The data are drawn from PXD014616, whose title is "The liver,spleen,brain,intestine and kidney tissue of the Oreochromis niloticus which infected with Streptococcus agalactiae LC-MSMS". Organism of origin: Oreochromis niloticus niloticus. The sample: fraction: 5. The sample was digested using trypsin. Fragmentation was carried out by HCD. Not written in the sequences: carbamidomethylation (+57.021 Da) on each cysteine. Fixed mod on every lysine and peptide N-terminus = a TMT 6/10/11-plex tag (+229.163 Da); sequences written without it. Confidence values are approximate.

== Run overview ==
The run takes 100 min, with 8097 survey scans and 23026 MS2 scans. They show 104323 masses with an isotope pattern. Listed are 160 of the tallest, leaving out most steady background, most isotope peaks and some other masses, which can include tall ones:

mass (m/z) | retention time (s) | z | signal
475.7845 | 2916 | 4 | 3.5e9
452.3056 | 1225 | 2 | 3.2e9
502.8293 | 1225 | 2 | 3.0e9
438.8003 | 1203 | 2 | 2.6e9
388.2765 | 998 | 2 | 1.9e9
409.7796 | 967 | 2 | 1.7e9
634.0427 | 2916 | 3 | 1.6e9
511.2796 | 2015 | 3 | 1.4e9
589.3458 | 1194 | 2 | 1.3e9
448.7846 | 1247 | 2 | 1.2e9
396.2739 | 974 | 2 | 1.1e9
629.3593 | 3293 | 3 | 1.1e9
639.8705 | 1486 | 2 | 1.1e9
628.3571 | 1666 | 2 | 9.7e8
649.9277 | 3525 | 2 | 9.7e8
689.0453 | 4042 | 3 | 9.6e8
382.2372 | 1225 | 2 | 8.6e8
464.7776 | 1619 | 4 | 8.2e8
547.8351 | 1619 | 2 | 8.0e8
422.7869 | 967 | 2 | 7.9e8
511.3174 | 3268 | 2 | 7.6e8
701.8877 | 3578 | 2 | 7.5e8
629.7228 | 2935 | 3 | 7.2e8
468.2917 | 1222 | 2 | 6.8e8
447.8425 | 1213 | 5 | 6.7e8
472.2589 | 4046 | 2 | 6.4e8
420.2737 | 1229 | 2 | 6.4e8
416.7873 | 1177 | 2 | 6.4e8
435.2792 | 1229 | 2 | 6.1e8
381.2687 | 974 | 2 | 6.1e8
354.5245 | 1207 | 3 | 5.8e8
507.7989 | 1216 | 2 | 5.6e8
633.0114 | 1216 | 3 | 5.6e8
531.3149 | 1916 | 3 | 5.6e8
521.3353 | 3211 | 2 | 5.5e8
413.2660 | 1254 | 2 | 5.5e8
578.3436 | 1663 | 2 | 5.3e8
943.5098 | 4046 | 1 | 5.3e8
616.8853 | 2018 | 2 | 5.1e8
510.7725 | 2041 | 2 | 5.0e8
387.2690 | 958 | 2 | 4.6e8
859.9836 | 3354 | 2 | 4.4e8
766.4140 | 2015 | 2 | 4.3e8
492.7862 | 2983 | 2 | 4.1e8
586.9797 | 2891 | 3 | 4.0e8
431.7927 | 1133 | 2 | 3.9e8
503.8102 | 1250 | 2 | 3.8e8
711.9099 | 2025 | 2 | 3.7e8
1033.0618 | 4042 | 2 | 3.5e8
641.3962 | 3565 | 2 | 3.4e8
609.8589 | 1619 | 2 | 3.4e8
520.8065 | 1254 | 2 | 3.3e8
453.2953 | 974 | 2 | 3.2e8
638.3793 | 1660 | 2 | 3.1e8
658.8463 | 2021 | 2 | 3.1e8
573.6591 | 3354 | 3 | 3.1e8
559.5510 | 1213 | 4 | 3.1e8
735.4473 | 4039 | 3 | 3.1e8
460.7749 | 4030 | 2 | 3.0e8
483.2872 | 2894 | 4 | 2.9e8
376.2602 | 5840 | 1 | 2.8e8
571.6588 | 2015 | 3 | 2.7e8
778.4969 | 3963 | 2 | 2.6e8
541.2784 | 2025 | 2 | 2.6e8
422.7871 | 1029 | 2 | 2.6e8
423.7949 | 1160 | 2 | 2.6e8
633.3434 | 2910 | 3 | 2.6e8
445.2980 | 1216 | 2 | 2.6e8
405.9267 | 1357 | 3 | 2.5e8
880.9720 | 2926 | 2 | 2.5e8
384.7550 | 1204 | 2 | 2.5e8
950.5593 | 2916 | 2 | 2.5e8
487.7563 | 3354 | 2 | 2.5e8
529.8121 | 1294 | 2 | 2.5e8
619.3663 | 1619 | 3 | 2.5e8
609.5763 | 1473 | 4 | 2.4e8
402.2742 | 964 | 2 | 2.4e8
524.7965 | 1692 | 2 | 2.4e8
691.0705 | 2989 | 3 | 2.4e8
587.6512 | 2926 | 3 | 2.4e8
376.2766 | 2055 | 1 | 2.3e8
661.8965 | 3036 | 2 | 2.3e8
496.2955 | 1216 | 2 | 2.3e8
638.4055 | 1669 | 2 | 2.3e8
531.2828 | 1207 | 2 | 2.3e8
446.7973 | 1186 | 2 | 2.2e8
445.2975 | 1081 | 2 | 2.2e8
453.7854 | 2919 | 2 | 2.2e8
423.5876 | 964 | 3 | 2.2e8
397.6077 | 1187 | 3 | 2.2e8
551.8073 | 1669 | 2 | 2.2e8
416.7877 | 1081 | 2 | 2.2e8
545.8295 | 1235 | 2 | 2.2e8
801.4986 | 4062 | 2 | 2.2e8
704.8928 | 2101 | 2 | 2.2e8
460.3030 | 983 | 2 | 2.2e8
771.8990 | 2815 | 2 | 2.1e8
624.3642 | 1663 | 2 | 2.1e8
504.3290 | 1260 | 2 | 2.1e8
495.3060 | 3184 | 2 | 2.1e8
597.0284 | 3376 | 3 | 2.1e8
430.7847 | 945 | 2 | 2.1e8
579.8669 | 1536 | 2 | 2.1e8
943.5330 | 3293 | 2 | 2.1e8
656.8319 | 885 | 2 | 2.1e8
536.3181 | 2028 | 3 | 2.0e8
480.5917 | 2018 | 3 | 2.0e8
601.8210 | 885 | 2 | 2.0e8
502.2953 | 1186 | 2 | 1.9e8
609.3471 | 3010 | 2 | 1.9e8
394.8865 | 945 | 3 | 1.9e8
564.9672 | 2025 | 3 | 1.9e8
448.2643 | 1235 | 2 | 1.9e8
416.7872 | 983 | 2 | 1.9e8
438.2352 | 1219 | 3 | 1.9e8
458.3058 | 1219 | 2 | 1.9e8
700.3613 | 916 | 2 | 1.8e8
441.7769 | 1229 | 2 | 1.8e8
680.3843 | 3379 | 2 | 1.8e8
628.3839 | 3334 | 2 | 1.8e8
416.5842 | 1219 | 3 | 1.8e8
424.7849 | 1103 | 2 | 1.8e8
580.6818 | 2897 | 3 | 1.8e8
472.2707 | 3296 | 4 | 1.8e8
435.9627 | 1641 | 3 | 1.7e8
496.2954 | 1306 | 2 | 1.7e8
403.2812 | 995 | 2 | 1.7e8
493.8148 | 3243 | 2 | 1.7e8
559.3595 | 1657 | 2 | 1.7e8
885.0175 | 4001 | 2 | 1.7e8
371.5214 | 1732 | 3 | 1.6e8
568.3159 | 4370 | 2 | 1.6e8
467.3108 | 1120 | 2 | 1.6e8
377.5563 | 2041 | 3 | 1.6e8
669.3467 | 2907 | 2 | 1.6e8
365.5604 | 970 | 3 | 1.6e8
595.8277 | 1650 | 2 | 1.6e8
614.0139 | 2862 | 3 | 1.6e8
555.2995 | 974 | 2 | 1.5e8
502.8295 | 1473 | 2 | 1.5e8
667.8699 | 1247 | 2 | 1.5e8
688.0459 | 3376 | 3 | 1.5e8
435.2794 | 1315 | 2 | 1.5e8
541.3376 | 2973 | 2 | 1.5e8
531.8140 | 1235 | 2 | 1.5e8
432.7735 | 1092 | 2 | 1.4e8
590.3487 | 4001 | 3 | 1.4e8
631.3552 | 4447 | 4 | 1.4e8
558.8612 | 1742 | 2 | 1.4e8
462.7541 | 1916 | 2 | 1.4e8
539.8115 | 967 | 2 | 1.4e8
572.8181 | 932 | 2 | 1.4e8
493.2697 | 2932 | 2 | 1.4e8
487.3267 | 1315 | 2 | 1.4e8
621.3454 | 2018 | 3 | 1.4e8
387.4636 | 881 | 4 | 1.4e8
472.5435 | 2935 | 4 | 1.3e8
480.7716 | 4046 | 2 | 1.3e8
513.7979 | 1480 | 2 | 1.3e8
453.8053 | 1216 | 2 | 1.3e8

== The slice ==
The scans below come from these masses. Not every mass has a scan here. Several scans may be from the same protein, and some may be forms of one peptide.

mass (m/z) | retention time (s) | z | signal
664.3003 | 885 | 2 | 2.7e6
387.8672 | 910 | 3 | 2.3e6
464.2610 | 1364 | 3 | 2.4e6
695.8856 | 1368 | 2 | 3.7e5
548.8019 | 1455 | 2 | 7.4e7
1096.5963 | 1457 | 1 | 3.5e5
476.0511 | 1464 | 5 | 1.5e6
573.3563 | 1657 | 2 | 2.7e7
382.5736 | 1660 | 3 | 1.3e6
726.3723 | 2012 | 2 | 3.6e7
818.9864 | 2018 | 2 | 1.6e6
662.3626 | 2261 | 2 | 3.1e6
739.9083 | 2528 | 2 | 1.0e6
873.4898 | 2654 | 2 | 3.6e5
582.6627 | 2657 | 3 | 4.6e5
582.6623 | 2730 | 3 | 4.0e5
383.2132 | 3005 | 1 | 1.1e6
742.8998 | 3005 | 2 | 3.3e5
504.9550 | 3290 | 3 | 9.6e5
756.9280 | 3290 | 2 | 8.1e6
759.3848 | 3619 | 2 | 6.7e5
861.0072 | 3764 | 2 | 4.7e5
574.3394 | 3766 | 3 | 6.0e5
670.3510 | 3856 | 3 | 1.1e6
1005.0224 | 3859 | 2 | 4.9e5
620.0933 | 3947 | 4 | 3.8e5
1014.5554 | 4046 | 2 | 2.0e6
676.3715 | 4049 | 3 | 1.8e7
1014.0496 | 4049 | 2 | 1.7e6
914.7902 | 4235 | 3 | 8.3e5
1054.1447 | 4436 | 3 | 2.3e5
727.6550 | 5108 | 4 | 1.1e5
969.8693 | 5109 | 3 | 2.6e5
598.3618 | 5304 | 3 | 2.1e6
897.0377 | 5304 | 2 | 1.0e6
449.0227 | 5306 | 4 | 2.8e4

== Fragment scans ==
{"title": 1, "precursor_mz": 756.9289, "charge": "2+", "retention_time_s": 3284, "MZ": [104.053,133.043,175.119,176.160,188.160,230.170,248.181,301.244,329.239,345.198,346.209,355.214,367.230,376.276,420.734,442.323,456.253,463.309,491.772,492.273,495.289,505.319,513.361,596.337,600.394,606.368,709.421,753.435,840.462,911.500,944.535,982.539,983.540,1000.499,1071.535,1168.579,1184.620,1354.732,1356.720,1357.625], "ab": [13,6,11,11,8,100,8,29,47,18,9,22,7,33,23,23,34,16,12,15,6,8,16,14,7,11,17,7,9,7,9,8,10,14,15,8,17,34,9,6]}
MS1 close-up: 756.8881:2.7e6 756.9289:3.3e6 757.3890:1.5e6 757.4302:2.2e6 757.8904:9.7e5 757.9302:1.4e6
Rank 1: VIASCFTEK
Confidence: very strong
Ions assigned: y1 (376.276), y2 (505.319), y3 (606.368), y4 (753.435), y6 (1000.499), y7 (1071.535), y8 (1184.620), b1 (329.239), b2 (442.323), b3 (513.361), b4 (600.394), a1 (301.244), imm(C(cam)) (133.043), tag ion (230.170)

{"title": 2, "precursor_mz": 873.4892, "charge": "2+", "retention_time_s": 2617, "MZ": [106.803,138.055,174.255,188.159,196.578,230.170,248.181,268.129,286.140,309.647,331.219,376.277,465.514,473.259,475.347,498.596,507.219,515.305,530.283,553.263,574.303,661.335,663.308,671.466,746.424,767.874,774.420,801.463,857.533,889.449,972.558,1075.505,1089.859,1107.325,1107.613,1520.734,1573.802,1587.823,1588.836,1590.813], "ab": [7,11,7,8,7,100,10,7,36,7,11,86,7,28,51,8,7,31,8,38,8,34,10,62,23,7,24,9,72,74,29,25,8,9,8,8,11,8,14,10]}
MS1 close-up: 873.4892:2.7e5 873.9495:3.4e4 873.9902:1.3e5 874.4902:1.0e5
Rank 1: ENTSLN[+0.9840]GEPVVK
Confidence: very strong
Ions assigned: y1 (376.277), y2 (475.347), y4 (671.466), y6 (857.533), y7 (972.558), b2 (473.259), b3 (574.303), b4 (661.335), b5 (774.420), b6 (889.449), b8 (1075.505), a1 (331.219), a5 (746.424), int. LN[+0.9840]G (286.140), tag ion (230.170)

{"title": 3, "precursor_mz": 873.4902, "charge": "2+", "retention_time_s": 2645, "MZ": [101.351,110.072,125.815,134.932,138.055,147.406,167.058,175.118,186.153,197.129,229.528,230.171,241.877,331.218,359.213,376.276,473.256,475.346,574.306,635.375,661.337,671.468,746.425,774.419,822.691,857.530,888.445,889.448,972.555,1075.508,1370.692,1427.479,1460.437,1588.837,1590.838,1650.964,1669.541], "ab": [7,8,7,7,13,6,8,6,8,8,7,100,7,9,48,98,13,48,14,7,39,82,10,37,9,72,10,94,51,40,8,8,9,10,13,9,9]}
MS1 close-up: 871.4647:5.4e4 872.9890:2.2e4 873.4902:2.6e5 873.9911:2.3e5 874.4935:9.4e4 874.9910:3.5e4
The same precursor as scan 2 and at about the same time. Recurring here: that scan's b5, b6, b8, y1, y2, y4, y6 and y7.
Rank 1: ENTSLN[+0.9840]GEPVVK
Confidence: very strong
Ions assigned: y1 (376.276), y2 (475.346), y4 (671.468), y6 (857.530), y7 (972.555), b1 (359.213), b2 (473.256), b3 (574.306), b4 (661.337), b5 (774.419), b6 (889.448), b8 (1075.508), b11 (1370.692), a1 (331.218), a5 (746.425), int. PV (197.129), tag ion (230.171)

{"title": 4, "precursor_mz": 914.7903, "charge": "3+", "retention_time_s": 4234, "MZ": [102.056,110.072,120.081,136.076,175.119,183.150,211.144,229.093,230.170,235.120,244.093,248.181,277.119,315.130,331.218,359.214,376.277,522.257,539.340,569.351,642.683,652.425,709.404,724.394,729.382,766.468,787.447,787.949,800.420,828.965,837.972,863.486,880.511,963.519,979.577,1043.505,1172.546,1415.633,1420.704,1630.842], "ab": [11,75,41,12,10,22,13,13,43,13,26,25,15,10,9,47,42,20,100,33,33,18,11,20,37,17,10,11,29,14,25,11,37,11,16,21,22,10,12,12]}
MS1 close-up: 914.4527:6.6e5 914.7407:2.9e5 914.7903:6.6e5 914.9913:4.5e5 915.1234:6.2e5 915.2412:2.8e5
Rank 1: EPLCANEEQDAFEVNNIYK selected as M+1
Confidence: very strong
Ions assigned: y1 (376.277), y2 (539.340), y3 (652.425), y4 (766.468), y5 (880.511), y6 (979.577), b1 (359.214), b3 (569.351), b4 (729.382), b5 (800.420), b7 (1043.505), b8 (1172.546), b10 (1415.633), y5-NH3 (863.486), a1 (331.218), int. PL-CO (183.150), int. PL (211.144), int. NN (229.093), int. NE (244.093), int. FE (277.119), int. ANE (315.130), imm(E) (102.056), imm(F) (120.081), imm(Y) (136.076), tag ion (230.170)

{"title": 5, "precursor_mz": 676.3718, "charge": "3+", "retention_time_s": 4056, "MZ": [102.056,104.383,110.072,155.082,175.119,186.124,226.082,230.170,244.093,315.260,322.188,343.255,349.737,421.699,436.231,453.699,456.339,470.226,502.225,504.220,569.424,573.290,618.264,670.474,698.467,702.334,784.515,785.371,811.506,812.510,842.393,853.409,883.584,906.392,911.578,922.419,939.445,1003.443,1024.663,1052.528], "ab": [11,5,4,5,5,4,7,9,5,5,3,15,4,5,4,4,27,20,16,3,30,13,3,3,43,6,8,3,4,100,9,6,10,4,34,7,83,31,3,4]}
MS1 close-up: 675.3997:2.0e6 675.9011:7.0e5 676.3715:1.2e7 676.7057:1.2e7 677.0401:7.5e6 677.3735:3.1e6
Rank 1: ILLENVIPGM[+15.9949]EHNFR
Confidence: very strong
Ions assigned: y1 (175.119), y2 (322.188), y3 (436.231), y4 (573.290), y5 (702.334), y7 (906.392), y7^2 (453.699), y8 (1003.443), y8^2 (502.225), b1 (343.255), b2 (456.339), b3 (569.424), b4 (698.467), b5 (812.510), b6 (911.578), b7 (1024.663), y6-CH4SO (785.371), y7-CH4SO (842.393), y7-CH4SO^2 (421.699), y8-CH4SO (939.445), y8-CH4SO^2 (470.226), y9-CH4SO (1052.528), a1 (315.260), a4 (670.474), a5 (784.515), a6 (883.584), int. PG (155.082), int. EN-H2O (226.082), int. EN (244.093), imm(E) (102.056), imm(H) (110.072), tag ion (230.170)

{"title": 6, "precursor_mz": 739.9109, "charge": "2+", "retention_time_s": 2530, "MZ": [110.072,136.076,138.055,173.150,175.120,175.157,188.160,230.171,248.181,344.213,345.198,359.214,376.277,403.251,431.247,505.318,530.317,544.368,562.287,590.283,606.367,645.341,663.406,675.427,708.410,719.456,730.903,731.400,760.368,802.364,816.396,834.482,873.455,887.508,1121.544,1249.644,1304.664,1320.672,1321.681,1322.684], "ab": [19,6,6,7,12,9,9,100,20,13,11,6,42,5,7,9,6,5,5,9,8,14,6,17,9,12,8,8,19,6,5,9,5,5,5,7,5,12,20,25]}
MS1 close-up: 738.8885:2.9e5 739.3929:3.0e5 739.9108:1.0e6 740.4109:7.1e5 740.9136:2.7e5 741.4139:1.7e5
Rank 1: NSVDDLTEK
Confidence: very strong
Ions assigned: y1 (376.277), y2 (505.318), y3 (606.367), y4 (719.456), y5 (834.482), b1 (344.213), b2 (431.247), b3 (530.317), b4 (645.341), b5 (760.368), b6 (873.455), a2 (403.251), prec-H2O^2 (730.903), prec-NH3^2 (731.400), tag ion (230.171)

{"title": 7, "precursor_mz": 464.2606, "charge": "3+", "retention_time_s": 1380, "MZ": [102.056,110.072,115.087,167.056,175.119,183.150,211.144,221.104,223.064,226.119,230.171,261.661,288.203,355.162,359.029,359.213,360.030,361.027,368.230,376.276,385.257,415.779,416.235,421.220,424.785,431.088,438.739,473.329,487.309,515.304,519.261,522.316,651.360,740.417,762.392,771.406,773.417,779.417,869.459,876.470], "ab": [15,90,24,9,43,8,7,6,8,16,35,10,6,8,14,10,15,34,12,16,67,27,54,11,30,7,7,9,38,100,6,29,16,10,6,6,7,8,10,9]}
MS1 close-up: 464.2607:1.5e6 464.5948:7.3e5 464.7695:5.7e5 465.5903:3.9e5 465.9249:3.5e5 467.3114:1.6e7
Rank 1: EGVPQEHPLR
Confidence: very strong
Ions assigned: y1 (175.119), y2 (288.203), y3 (385.257), y4 (522.316), y4^2 (261.661), y5 (651.360), y6 (779.417), y7 (876.470), y7^2 (438.739), b1 (359.213), b2 (416.235), b3 (515.304), b5 (740.417), b6 (869.459), y3-NH3 (368.230), y6-NH3 (762.392), a3 (487.309), int. PL-CO (183.150), int. PL (211.144), int. PQ (226.119), int. PQE (355.162), imm(E) (102.056), imm(H) (110.072), tag ion (230.171)

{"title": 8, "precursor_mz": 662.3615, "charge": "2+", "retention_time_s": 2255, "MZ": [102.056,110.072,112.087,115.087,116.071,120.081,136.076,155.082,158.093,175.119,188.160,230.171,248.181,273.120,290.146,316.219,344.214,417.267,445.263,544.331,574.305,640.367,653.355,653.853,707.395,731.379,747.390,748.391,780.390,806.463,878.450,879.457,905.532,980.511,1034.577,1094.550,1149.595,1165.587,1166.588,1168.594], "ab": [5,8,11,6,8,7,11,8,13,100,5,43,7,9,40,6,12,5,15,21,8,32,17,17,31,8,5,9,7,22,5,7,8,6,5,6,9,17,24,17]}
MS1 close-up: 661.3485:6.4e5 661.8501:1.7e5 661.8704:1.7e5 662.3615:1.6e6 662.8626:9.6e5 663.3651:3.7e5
Rank 1: NTVYVVEDR
Confidence: very strong
Ions assigned: y1 (175.119), y2 (290.146), y6 (780.390), y7 (879.457), y8 (980.511), b1 (344.214), b2 (445.263), b3 (544.331), b4 (707.395), b5 (806.463), b6 (905.532), b7 (1034.577), b8 (1149.595), y1-NH3 (158.093), y2-NH3 (273.120), a1 (316.219), a2 (417.267), prec-H2O^2 (653.355), prec-NH3^2 (653.853), imm(E) (102.056), imm(R-NH3) (112.087), imm(Y) (136.076), tag ion (230.171)

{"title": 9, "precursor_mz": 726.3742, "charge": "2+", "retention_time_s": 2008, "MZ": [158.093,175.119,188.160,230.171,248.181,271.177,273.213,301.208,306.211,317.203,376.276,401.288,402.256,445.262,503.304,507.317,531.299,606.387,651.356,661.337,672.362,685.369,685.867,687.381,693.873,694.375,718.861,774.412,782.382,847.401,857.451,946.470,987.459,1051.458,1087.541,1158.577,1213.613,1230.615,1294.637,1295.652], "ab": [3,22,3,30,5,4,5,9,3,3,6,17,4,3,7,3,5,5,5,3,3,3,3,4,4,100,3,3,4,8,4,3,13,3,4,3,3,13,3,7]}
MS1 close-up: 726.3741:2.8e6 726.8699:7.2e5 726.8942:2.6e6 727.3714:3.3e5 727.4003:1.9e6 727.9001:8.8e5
Rank 1: ATEM[+15.9949]SGNDILR
Confidence: very strong
Ions assigned: y1 (175.119), y3 (401.288), y6 (687.381), y7 (774.412), b1 (301.208), b2 (402.256), b3 (531.299), b8 (1051.458), y1-NH3 (158.093), y2-NH3 (271.177), y8-CH4SO (857.451), y10-CH4SO (1087.541), b8-CH4SO (987.459), a1 (273.213), a3 (503.304), prec-CH4SO^2 (694.375), tag ion (230.171)

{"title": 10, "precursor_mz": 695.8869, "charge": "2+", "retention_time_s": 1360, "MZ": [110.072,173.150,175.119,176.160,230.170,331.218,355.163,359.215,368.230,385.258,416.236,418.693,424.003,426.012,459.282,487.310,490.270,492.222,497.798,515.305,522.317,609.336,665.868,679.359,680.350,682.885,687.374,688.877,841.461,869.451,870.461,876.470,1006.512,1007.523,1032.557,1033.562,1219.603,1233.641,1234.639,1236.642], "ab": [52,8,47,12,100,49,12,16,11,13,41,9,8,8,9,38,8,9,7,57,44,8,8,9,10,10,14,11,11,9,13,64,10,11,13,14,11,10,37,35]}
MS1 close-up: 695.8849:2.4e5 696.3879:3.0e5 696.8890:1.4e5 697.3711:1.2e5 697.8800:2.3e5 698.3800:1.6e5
The same neutral mass as scan 7, at another charge and at about the same time. Recurring here: that scan's b1, b2, b3, b6, y1, y3, y4 and y7.
Rank 1: EGVPQEHPLR
Confidence: very strong
Ions assigned: y1 (175.119), y3 (385.258), y4 (522.317), y7 (876.470), y9 (1032.557), b1 (359.215), b2 (416.236), b3 (515.305), b6 (869.451), b7 (1006.512), y3-NH3 (368.230), a1 (331.218), a3 (487.310), a6 (841.461), prec-NH3^2 (687.374), int. PQE (355.163), int. PQEH (492.222), imm(H) (110.072), tag ion (230.170), b7+i (1007.523), y9+i (1033.562)

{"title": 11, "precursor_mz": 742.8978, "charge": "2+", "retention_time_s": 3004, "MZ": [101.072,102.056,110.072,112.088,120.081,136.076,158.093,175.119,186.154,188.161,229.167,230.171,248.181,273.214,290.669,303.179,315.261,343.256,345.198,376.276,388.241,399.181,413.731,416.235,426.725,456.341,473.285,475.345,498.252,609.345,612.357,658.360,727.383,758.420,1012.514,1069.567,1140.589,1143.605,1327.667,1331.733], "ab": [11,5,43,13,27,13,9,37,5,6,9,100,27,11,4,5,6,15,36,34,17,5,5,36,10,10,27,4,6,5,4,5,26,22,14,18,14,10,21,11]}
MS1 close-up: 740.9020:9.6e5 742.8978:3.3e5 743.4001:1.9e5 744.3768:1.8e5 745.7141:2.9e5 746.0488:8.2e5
Rank 1: DAPVDVADQLGR
Confidence: very strong
Ions assigned: y1 (175.119), y4 (473.285), y7 (758.420), y10 (1069.567), b1 (345.198), b2 (416.235), b4 (612.357), b5 (727.383), b8 (1012.514), y1-NH3 (158.093), a2 (388.241), imm(Q) (101.072), imm(R-NH3) (112.088), tag ion (230.171)

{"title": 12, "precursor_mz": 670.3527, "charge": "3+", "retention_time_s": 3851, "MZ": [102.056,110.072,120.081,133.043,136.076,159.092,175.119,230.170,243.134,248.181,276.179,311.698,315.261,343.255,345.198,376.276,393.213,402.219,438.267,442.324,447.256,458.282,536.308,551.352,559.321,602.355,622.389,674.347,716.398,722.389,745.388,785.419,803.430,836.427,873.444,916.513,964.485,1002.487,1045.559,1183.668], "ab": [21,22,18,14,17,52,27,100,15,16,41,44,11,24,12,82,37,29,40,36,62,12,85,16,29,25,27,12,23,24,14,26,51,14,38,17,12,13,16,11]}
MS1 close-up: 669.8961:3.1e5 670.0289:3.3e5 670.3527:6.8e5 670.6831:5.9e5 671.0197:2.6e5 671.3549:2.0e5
Rank 1: IVCNSLEAGNWCK
Confidence: very strong
Ions assigned: y1 (376.276), y2 (536.308), y3 (722.389), y4 (836.427), y6 (964.485), b1 (343.255), b2 (442.324), b3 (602.355), b4 (716.398), b5 (803.430), b6 (916.513), b7 (1045.559), b5-H2O (785.419), a1 (315.261), int. LE (243.134), imm(E) (102.056), imm(C(cam)) (133.043), imm(W) (159.092), tag ion (230.170)

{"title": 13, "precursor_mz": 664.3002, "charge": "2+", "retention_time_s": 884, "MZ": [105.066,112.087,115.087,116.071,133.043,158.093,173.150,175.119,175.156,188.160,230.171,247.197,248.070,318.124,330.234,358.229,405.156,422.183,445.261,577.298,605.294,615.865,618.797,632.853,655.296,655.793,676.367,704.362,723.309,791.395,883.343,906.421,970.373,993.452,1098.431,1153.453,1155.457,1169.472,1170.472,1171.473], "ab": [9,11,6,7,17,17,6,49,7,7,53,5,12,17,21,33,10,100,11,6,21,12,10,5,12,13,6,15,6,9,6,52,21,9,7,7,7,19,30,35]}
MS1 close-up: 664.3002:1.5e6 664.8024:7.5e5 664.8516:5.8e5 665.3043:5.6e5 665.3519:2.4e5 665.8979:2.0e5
Rank 1: QSCVSDSCR
Confidence: very strong
Ions assigned: y1 (175.119), y3 (422.183), y6 (723.309), y7 (883.343), y8 (970.373), b1 (358.229), b2 (445.261), b3 (605.294), b4 (704.362), b5 (791.395), b6 (906.421), b7 (993.452), y1-NH3 (158.093), y2-NH3 (318.124), y3-NH3 (405.156), a1 (330.234), a3 (577.298), a4 (676.367), prec-H2O^2 (655.296), prec-NH3^2 (655.793), int. SC (248.070), imm(R-NH3) (112.087), imm(C(cam)) (133.043), tag ion (230.171)

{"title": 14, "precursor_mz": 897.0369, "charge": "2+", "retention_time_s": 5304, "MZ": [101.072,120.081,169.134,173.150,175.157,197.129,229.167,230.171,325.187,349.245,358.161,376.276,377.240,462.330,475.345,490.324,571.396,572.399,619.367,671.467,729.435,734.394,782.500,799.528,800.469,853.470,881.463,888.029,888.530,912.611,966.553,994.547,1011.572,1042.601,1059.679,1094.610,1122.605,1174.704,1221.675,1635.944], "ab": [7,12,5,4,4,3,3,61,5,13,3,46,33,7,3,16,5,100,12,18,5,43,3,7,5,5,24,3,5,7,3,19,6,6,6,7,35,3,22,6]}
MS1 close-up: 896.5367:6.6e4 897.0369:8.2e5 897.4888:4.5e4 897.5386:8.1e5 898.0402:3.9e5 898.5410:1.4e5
Rank 1: FIEDFLQVPVK
Confidence: very strong
Ions assigned: y1 (376.276), y2 (475.345), y3 (572.399), y4 (671.467), y5 (799.528), y6 (912.611), y7 (1059.679), y8 (1174.704), b1 (377.240), b2 (490.324), b3 (619.367), b4 (734.394), b5 (881.463), b6 (994.547), b7 (1122.605), b8 (1221.675), y5-NH3 (782.500), a1 (349.245), a2 (462.330), a5 (853.470), a6 (966.553), a7 (1094.610), prec-H2O^2 (888.029), prec-NH3^2 (888.530), int. VP-CO (169.134), int. VP (197.129), int. QVP (325.187), int. IED (358.161), imm(Q) (101.072), imm(F) (120.081), tag ion (230.171)

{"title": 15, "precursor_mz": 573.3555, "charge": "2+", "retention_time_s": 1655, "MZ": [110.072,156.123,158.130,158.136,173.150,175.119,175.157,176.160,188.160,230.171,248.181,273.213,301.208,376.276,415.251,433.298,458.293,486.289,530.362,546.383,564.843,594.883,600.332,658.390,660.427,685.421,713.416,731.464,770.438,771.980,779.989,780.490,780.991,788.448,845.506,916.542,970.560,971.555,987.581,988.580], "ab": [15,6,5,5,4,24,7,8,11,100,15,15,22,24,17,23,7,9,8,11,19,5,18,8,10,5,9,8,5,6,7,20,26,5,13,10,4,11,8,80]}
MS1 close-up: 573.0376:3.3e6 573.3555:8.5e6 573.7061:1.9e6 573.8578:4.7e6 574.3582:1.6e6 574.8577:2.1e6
Rank 1: ANANLGK
Confidence: very strong
Ions assigned: y1 (376.276), y2 (433.298), y3 (546.383), y4 (660.427), y5 (731.464), y6 (845.506), b1 (301.208), b2 (415.251), b3 (486.289), b4 (600.332), b5 (713.416), b6 (770.438), a1 (273.213), a3 (458.293), a5 (685.421), prec-NH3^2 (564.843), tag ion (230.171)

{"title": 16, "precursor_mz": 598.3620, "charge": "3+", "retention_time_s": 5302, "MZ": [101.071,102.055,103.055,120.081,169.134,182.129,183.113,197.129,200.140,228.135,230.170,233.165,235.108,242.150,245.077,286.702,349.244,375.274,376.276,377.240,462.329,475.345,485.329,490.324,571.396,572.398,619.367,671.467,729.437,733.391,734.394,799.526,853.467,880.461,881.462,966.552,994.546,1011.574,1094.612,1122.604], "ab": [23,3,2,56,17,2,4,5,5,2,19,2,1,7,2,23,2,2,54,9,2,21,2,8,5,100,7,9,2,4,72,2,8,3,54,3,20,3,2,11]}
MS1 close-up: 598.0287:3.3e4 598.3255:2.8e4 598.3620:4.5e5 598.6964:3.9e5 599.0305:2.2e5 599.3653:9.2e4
Same neutral mass as scan 14, in a different charge state and at about the same time. The peaks in common include scan 14's b5, b6, b7, y1, y2, y3, y4 and y5.
Rank 1: FIEDFLQVPVK
Confidence: very strong
Ions assigned: y1 (376.276), y2 (475.345), y3 (572.398), y3^2 (286.702), y4 (671.467), y5 (799.526), b1 (377.240), b2 (490.324), b3 (619.367), b4 (734.394), b5 (881.462), b6 (994.546), b7 (1122.604), a1 (349.244), a2 (462.329), a5 (853.467), a6 (966.552), a7 (1094.612), int. VP-CO (169.134), int. VP (197.129), int. QV-CO (200.140), int. QV (228.135), int. LQ (242.150), int. ED (245.077), imm(Q) (101.071), imm(E) (102.055), imm(F) (120.081), tag ion (230.170)

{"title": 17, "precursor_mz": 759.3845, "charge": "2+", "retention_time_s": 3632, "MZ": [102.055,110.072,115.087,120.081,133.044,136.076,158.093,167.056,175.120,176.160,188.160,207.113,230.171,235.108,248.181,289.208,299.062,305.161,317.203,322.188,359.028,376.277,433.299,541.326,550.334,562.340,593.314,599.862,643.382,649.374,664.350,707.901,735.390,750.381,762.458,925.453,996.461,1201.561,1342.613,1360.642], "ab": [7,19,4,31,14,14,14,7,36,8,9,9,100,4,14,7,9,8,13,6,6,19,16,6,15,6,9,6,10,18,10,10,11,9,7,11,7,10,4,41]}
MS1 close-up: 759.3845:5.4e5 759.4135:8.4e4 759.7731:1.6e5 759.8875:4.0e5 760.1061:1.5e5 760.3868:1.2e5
Rank 1: SFEAATCISFR
Confidence: very strong
Ions assigned: y1 (175.120), y2 (322.188), y8 (925.453), y10 (1201.561), b1 (317.203), b3 (593.314), b4 (664.350), b5 (735.390), b7 (996.461), y1-NH3 (158.093), y2-NH3 (305.161), a1 (289.208), prec-H2O^2 (750.381), imm(E) (102.055), imm(F) (120.081), imm(C(cam)) (133.044), tag ion (230.171)

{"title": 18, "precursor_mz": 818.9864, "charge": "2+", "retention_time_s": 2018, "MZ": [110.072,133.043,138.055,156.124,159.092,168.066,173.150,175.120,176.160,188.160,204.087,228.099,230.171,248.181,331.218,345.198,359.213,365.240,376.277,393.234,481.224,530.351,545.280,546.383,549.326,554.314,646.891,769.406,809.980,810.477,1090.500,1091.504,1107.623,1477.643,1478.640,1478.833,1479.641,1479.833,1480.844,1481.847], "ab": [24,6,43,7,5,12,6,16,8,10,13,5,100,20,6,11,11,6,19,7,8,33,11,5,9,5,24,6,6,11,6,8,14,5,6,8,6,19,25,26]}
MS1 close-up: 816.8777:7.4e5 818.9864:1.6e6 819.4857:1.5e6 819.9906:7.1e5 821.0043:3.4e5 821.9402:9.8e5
Rank 1: DGSFNKPGK
Confidence: strong
Ions assigned: y1 (376.277), y3 (530.351), y8^2 (646.891), b1 (345.198), b6 (1107.623), b6^2 (554.314), prec-H2O^2 (809.980), prec-NH3^2 (810.477), tag ion (230.171)

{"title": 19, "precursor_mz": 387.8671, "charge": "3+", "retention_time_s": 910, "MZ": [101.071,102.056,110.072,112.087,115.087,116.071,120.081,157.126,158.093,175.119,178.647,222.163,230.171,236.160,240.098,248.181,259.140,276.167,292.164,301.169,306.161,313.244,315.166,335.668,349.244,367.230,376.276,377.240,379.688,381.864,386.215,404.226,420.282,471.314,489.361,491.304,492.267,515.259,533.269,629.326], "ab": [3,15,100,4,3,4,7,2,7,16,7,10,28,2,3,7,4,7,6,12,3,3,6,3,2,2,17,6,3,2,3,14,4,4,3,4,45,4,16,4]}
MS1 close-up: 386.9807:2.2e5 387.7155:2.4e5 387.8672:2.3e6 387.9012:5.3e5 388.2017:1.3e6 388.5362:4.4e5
Rank 1: FDHEQTR
Confidence: very strong
Ions assigned: y1 (175.119), y2 (276.167), y3 (404.226), y4 (533.269), y5^2 (335.668), b1 (377.240), b2 (492.267), b3 (629.326), b3^2 (315.166), b4^2 (379.688), y1-NH3 (158.093), y2-NH3 (259.140), y3-H2O (386.215), y4-H2O (515.259), b3-H2O^2 (306.161), a1 (349.244), prec-H2O^3 (381.864), imm(Q) (101.071), imm(E) (102.056), imm(H) (110.072), imm(R-NH3) (112.087), imm(F) (120.081), tag ion (230.171)

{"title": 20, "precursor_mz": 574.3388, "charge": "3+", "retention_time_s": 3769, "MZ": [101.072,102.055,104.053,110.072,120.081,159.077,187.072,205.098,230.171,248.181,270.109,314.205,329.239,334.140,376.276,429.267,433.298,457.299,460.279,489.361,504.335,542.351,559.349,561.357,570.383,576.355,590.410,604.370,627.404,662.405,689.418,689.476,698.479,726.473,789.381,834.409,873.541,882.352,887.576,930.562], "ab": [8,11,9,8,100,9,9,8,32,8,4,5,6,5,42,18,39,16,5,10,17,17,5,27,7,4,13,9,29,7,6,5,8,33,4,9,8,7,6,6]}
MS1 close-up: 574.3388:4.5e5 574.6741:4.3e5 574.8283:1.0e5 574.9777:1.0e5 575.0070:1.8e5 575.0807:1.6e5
Rank 1: VQIGVFGETGAGK
Confidence: very strong
Ions assigned: y1 (376.276), y2 (433.298), y3 (504.335), y4 (561.357), y5 (662.405), b1 (329.239), b2 (457.299), b3 (570.383), b4 (627.404), b5 (726.473), b6 (873.541), b7 (930.562), a5 (698.479), int. TG (159.077), int. GE (187.072), int. FG (205.098), int. FGE (334.140), imm(Q) (101.072), imm(E) (102.055), imm(F) (120.081), tag ion (230.171)

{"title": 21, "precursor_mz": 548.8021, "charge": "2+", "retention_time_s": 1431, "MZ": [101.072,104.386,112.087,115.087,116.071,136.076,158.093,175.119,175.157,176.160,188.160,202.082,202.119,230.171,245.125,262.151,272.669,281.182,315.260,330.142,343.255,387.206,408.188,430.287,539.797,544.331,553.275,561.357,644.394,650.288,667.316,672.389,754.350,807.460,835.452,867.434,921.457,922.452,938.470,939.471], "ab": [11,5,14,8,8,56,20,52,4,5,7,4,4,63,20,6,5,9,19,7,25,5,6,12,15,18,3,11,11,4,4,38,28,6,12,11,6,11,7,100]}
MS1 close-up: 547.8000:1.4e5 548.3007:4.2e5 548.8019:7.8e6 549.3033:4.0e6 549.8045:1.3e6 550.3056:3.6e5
Rank 1: ISNQYSR
Confidence: very strong
Ions assigned: y1 (175.119), y2 (262.151), y4 (553.275), y5 (667.316), y6 (754.350), b1 (343.255), b2 (430.287), b3 (544.331), b4 (672.389), b5 (835.452), y1-NH3 (158.093), y2-NH3 (245.125), y3-NH3 (408.188), y5-NH3 (650.288), a1 (315.260), a4 (644.394), a5 (807.460), prec-H2O^2 (539.797), int. SN (202.082), int. SNQ (330.142), imm(Q) (101.072), imm(R-NH3) (112.087), imm(Y) (136.076), tag ion (230.171)

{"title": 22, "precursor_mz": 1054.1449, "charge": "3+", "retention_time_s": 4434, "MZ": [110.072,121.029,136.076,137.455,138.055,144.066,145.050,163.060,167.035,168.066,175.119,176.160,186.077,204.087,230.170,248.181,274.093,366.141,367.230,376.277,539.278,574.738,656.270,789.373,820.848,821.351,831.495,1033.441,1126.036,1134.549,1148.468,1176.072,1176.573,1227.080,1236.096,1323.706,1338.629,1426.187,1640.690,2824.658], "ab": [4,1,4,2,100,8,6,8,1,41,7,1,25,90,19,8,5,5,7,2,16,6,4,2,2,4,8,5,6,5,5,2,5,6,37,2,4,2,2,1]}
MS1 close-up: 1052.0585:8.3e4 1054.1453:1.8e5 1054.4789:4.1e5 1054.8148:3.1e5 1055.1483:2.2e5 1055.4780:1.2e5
Rank 1: HGDSYEDDYLTDLILN[+892.3172]R
Confidence: strong
Ions assigned: y1 (175.119), b1 (367.230), b3 (539.278), b5 (789.373), b7 (1033.441), b8 (1148.468), b8^2 (574.738), b9^2 (656.270), b12 (1640.690), b12^2 (820.848), ox HexNAc fragment (138.055), ox HexNAc fragment (144.066), ox HexNAc-2H2O (168.066), ox HexNAc-H2O (186.077), ox HexNAc (204.087), ox HexHexNAc (366.141), Y0^2 (1134.549), Y1^2 (1236.096), imm(H) (110.072), imm(Y) (136.076), tag ion (230.170), b12^2+i (821.351)

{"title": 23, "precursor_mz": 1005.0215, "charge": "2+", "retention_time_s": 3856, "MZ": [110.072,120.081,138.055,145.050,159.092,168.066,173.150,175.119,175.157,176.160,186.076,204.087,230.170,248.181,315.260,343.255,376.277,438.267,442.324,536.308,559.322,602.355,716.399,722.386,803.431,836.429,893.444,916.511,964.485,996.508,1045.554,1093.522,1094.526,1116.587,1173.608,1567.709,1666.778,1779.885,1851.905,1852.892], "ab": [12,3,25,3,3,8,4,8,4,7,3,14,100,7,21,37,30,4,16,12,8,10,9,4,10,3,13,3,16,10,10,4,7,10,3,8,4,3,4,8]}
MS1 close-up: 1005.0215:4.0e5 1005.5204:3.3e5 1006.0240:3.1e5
The same neutral mass as scan 12, in a different charge state and at about the same time. Recurring here: scan 12's b5, b6, b7, y1, y2, y3, y4 and y6.
Rank 1: IVCNSLEAGNWCK
Confidence: very strong
Ions assigned: y1 (376.277), y2 (536.308), y3 (722.386), y4 (836.429), y5 (893.444), y6 (964.485), y7 (1093.522), y11 (1567.709), y12 (1666.778), b1 (343.255), b2 (442.324), b3 (602.355), b4 (716.399), b5 (803.431), b6 (916.511), b7 (1045.554), b8 (1116.587), b9 (1173.608), a1 (315.260), prec-NH3^2 (996.508), imm(W) (159.092), tag ion (230.170)

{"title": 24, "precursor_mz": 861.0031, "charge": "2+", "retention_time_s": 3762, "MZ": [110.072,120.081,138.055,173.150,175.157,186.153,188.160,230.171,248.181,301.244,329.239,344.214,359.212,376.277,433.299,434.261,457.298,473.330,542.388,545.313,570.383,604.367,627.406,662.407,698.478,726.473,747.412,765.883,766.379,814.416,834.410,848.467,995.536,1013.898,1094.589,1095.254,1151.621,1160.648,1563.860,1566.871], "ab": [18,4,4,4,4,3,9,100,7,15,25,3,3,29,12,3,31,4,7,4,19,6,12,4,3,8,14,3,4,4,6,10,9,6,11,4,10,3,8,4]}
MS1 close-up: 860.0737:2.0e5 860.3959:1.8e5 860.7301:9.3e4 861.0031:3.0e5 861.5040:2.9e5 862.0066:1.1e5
The same neutral mass as scan 20, in a different charge state and at about the same time. The peaks in common include that scan's b1, b2, b3, b4, b5, y1, y2 and y5.
Rank 1: VQIGVFGETGAGK
Confidence: very strong
Ions assigned: y1 (376.277), y2 (433.299), y5 (662.407), y7 (848.467), y8 (995.536), y10 (1151.621), b1 (329.239), b2 (457.298), b3 (570.383), b4 (627.406), b5 (726.473), b9 (1160.648), a1 (301.244), a3 (542.388), a5 (698.478), imm(F) (120.081), tag ion (230.171)

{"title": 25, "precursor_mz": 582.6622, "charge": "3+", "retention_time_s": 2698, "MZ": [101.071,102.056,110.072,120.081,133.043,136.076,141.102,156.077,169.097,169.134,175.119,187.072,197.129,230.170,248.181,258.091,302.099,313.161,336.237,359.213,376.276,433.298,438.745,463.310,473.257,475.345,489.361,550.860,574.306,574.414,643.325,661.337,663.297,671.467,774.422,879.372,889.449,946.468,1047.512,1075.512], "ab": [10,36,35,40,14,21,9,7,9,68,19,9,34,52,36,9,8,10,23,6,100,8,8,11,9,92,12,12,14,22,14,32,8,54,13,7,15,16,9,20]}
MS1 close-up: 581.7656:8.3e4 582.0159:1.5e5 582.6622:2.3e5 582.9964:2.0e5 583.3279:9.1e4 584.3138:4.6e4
The same neutral mass as scan 2, in a different charge state. Recurring here: that scan's b3, b4, b5, b6, b8, y1, y2 and y4.
Rank 1: ENTSLN[+0.9840]GEPVVK
Confidence: very strong
Ions assigned: y1 (376.276), y2 (475.345), y3 (574.414), y4 (671.467), y4^2 (336.237), b1 (359.213), b2 (473.257), b3 (574.306), b4 (661.337), b5 (774.422), b6 (889.449), b7 (946.468), b8 (1075.512), b4-H2O (643.325), a8 (1047.512), int. PV-CO (169.134), int. GE (187.072), int. PV (197.129), int. N[+0.9840]GE (302.099), imm(E) (102.056), tag ion (230.170)

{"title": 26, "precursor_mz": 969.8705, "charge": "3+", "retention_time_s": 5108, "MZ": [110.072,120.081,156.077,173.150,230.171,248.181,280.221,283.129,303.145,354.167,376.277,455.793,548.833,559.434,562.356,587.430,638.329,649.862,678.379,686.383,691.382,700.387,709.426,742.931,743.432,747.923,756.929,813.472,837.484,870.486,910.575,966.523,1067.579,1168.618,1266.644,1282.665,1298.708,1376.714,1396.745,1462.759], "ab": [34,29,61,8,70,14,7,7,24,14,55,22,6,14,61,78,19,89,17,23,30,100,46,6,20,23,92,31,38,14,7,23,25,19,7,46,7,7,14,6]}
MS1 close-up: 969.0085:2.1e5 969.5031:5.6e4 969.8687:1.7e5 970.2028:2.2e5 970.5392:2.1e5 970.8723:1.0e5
Rank 1: KPPEWSDTLINTTEQFWK
Confidence: very strong
Ions assigned: y1 (376.277), y2 (562.356), y3 (709.426), y4 (837.484), y5 (966.523), y6 (1067.579), y7 (1168.618), y8 (1282.665), b1 (587.430), b4 (910.575), b4^2 (455.793), b5^2 (548.833), b7 (1298.708), b7^2 (649.862), b8^2 (700.387), b9^2 (756.929), b10^2 (813.472), b11^2 (870.486), b8-H2O^2 (691.382), b9-H2O^2 (747.923), a1 (559.434), imm(F) (120.081), tag ion (230.171)

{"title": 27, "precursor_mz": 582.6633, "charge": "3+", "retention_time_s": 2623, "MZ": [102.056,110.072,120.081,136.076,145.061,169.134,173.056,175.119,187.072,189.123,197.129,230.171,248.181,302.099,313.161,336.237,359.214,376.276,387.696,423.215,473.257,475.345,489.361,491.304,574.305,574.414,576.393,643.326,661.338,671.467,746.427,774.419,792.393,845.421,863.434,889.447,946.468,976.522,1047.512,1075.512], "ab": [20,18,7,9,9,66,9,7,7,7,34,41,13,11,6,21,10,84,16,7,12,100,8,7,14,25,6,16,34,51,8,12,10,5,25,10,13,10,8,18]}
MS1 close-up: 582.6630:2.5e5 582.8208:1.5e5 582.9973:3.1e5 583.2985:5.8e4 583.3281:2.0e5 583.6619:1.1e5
Same neutral mass as scan 3, in a different charge state and at about the same time. Shared peaks include scan 3's b3, b4, b5, b6, b8, y1, y2 and y4.
Rank 1: ENTSLN[+0.9840]GEPVVK
Confidence: very strong
Ions assigned: y1 (376.276), y2 (475.345), y3 (574.414), y4 (671.467), y4^2 (336.237), b1 (359.214), b2 (473.257), b3 (574.305), b4 (661.338), b5 (774.419), b6 (889.447), b7 (946.468), b8 (1075.512), b4-H2O (643.326), a5 (746.427), a8 (1047.512), int. N[+0.9840]G-CO (145.061), int. PV-CO (169.134), int. N[+0.9840]G (173.056), int. GE (187.072), int. PV (197.129), int. N[+0.9840]GE (302.099), imm(E) (102.056), tag ion (230.171)

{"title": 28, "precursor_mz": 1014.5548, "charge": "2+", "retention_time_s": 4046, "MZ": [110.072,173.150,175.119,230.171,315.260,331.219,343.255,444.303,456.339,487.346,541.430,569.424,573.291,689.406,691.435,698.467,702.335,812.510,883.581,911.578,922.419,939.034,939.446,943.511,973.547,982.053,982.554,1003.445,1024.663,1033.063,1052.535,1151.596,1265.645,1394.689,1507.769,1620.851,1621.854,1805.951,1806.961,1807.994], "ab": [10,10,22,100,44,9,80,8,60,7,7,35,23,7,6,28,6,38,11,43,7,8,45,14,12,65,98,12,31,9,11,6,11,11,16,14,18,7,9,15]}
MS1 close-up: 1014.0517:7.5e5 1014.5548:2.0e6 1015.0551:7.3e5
Rank 1: ILLENVIP[+15.9949]GMEHNFR selected as M+1
Confidence: strong
Competing matches: ILLENVIPGM[+15.9949]EHNFR selected as M+1 - very weak
Ions assigned (first sequence): y1 (175.119), y4 (573.291), y5 (702.335), y8 (1003.445), b1 (343.255), b2 (456.339), b3 (569.424), b4 (698.467), b5 (812.510), b6 (911.578), b7 (1024.663), a1 (315.260), a3 (541.430), a6 (883.581), imm(H) (110.072), tag ion (230.171)

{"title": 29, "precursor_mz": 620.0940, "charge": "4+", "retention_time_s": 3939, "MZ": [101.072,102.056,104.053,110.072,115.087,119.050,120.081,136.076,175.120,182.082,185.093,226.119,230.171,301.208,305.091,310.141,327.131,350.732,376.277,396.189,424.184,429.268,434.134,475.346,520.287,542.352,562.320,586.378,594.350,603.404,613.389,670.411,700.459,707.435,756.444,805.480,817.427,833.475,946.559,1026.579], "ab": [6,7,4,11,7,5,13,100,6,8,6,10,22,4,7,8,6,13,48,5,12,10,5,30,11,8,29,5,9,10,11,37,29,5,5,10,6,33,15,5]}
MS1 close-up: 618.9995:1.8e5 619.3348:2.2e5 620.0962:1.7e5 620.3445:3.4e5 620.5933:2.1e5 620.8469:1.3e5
Rank 1: AQIAGYLYGTSPPDNPQVK
Confidence: very strong
Ions assigned: y1 (376.277), y2 (475.346), y3 (603.404), y4 (700.459), y4^2 (350.732), y7 (1026.579), y8^2 (562.320), b1 (301.208), b2 (429.268), b3 (542.352), b4 (613.389), b5 (670.411), b6 (833.475), b7 (946.559), y3-NH3 (586.378), a6 (805.480), int. SP (185.093), int. PQ (226.119), int. PPD (310.141), int. PDN (327.131), int. PPDN (424.184), imm(Q) (101.072), imm(Y) (136.076), tag ion (230.171)

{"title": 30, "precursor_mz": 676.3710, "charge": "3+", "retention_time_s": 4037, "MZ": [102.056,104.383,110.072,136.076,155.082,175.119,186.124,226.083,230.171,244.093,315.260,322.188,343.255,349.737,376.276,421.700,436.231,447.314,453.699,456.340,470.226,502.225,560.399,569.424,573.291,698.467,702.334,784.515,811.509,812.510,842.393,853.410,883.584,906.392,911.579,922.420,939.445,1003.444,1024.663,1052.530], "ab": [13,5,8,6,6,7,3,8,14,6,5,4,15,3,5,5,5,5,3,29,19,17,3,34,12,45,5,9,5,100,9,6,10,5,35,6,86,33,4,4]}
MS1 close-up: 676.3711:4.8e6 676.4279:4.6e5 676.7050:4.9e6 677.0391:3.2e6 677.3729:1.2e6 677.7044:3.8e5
Same precursor as scan 5 and at about the same time. Shared peaks include that scan's y2, y3, y4, y5, y7, y7^2, y8 and y8^2.
Rank 1: ILLENVIPGM[+15.9949]EHNFR
Confidence: very strong
Ions assigned: y1 (175.119), y2 (322.188), y3 (436.231), y4 (573.291), y5 (702.334), y7 (906.392), y7^2 (453.699), y8 (1003.444), y8^2 (502.225), b1 (343.255), b2 (456.340), b3 (569.424), b4 (698.467), b5 (812.510), b6 (911.579), b7 (1024.663), y7-CH4SO (842.393), y7-CH4SO^2 (421.700), y8-CH4SO (939.445), y8-CH4SO^2 (470.226), y9-CH4SO (1052.530), a1 (315.260), a5 (784.515), a6 (883.584), int. PG (155.082), int. EN-H2O (226.083), int. EN (244.093), imm(E) (102.056), imm(H) (110.072), tag ion (230.171)

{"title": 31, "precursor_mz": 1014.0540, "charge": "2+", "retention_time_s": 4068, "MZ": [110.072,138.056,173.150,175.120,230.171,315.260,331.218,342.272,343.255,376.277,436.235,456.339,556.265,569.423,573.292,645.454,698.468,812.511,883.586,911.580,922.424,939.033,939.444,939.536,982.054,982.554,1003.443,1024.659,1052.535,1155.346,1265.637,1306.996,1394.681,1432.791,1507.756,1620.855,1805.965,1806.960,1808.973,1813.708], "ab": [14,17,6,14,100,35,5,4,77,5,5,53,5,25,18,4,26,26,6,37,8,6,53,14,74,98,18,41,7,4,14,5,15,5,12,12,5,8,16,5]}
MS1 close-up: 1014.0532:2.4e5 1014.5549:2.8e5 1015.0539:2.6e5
The same neutral mass as scan 5, in a different charge state and at about the same time. The peaks in common include that scan's b4, b5, b6, b7, y1, y3, y4 and y8.
Rank 1: ILLENVIPGM[+15.9949]EHNFR
Confidence: strong
Ions assigned: y1 (175.120), y3 (436.235), y4 (573.292), y8 (1003.443), b1 (343.255), b2 (456.339), b3 (569.423), b4 (698.468), b5 (812.511), b6 (911.580), b7 (1024.659), y4-NH3 (556.265), y8-CH4SO (939.444), y9-CH4SO (1052.535), y11-CH4SO (1265.637), y12-CH4SO (1394.681), y14-CH4SO (1620.855), a1 (315.260), a6 (883.586), prec-CH4SO^2 (982.054), imm(H) (110.072), tag ion (230.171), prec-CH4SO^2+i (982.554)

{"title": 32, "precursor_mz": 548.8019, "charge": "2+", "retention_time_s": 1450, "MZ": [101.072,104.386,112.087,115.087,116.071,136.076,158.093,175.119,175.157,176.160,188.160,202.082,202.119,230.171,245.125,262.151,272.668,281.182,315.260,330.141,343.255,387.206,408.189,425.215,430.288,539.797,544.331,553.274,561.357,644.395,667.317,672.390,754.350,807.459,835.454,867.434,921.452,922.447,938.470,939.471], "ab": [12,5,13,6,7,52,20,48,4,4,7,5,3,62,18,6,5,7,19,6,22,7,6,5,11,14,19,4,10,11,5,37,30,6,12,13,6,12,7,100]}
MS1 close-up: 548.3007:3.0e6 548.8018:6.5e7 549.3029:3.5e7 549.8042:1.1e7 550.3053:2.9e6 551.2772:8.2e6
The same precursor as scan 21 and at about the same time. The peaks in common include that scan's b3, b4, b5, y1, y2, y4, y5 and y6.
Rank 1: ISNQYSR
Confidence: very strong
Ions assigned: y1 (175.119), y2 (262.151), y3 (425.215), y4 (553.274), y5 (667.317), y6 (754.350), b1 (343.255), b2 (430.288), b3 (544.331), b4 (672.390), b5 (835.454), y1-NH3 (158.093), y2-NH3 (245.125), y3-NH3 (408.189), a1 (315.260), a4 (644.395), a5 (807.459), prec-H2O^2 (539.797), int. SN (202.082), int. SNQ (330.141), imm(Q) (101.072), imm(R-NH3) (112.087), imm(Y) (136.076), tag ion (230.171)

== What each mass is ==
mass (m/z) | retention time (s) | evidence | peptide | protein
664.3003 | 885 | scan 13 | QSCVSDSCR | gnsb
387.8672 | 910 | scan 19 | FDHEQTR | Metalloendopeptidase (A0A669CGE3)
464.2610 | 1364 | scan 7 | EGVPQEHPLR | adssl
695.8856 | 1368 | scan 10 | EGVPQEHPLR | adssl
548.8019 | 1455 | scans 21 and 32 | ISNQYSR | Metalloendopeptidase (A0A669CGE3)
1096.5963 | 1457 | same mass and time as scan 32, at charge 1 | ISNQYSR | Metalloendopeptidase (A0A669CGE3)
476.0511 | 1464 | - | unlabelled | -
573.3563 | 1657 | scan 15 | ANANLGK | Metalloendopeptidase (A0A669CGE3)
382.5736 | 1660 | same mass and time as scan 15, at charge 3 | ANANLGK | Metalloendopeptidase (A0A669CGE3)
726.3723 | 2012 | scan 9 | ATEM[+15.9949]SGNDILR | Metalloendopeptidase (A0A669CGE3)
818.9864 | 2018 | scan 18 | DGSFNKPGK | gnsb
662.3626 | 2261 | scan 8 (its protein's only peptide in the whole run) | NTVYVVEDR | Cysteine-rich and transmembrane domain-containing protein 1 (A0A669BQS4) (rests on one peptide)
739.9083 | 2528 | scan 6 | NSVDDLTEK | Nuclear GTPase SLIP-GC (A0A669DIP7)
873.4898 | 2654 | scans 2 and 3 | ENTSLN[+0.9840]GEPVVK | adssl
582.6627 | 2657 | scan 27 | ENTSLN[+0.9840]GEPVVK | adssl
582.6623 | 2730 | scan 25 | ENTSLN[+0.9840]GEPVVK | adssl
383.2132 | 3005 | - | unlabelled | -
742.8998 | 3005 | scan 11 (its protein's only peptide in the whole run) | DAPVDVADQLGR | ANKRD44 (rests on one peptide)
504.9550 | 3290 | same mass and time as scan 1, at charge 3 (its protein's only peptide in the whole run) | VIASCFTEK | Retinol dehydrogenase 7 (I3K1C7) (rests on one peptide)
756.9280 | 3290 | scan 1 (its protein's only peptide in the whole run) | VIASCFTEK | Retinol dehydrogenase 7 (I3K1C7) (rests on one peptide)
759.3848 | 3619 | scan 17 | SFEAATCISFR | Metalloendopeptidase (A0A669CGE3)
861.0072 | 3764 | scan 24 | VQIGVFGETGAGK | Nuclear GTPase SLIP-GC (A0A669DIP7)
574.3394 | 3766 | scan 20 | VQIGVFGETGAGK | Nuclear GTPase SLIP-GC (A0A669DIP7)
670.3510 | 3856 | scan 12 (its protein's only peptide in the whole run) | IVCNSLEAGNWCK | Galectin (I3J179) (rests on one peptide)
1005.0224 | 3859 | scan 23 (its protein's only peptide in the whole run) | IVCNSLEAGNWCK | Galectin (I3J179) (rests on one peptide)
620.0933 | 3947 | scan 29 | AQIAGYLYGTSPPDNPQVK | PRPF8
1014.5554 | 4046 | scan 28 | ILLENVIP[+15.9949]GMEHNFR selected as M+1 (site uncertain) | Metalloendopeptidase (A0A669CGE3)
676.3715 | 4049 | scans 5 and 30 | ILLENVIPGM[+15.9949]EHNFR | Metalloendopeptidase (A0A669CGE3)
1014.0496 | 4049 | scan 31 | ILLENVIPGM[+15.9949]EHNFR | Metalloendopeptidase (A0A669CGE3)
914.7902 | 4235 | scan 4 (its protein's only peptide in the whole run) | EPLCANEEQDAFEVNNIYK selected as M+1 | Caspase-1-A (I3J7G7) (rests on one peptide)
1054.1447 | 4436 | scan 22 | HGDSYEDDYLTDLILN[+892.3172]R | gnsb
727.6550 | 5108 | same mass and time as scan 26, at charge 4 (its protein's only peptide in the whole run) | KPPEWSDTLINTTEQFWK | Caspase-1-A (I3J7G7) (rests on one peptide)
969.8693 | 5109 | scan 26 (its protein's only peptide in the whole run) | KPPEWSDTLINTTEQFWK | Caspase-1-A (I3J7G7) (rests on one peptide)
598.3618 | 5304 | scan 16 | FIEDFLQVPVK | adssl
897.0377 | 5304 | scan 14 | FIEDFLQVPVK | adssl
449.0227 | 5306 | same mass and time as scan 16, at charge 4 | FIEDFLQVPVK | adssl

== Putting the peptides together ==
- Scans 2, 3, 7, 10, 14, 16, 25 and 27: 3 peptides of Adenylosuccinate synthetase (adssl, A0A669DXK1). These scans cover residues 58-69, 73-82 and 492-502 of its 517 residues.
- Scans 4 and 26: 2 peptides of Caspase-1-A (LOC100708386, I3J7G7). These scans cover residues 105-122 and 229-247 of its 399 residues.
- Scans 5, 9, 15, 17, 19, 21, 28, 30, 31 and 32: 6 peptides of Metalloendopeptidase (LOC100699707, A0A669CGE3). These scans cover residues 27-33, 78-84, 96-106, 159-165, 174-188 and 233-243 of its 444 residues.
- Scans 6, 20 and 24: 2 peptides of Nuclear GTPase SLIP-GC (LOC102081276, A0A669DIP7). These scans cover residues 95-107 and 213-221 of its 755 residues.
- Scans 13, 18 and 22: 3 peptides of N-acetylglucosamine-6-sulfatase (gnsb, A0A669DMU6). These scans cover residues 138-154, 199-207 and 449-457 of its 480 residues.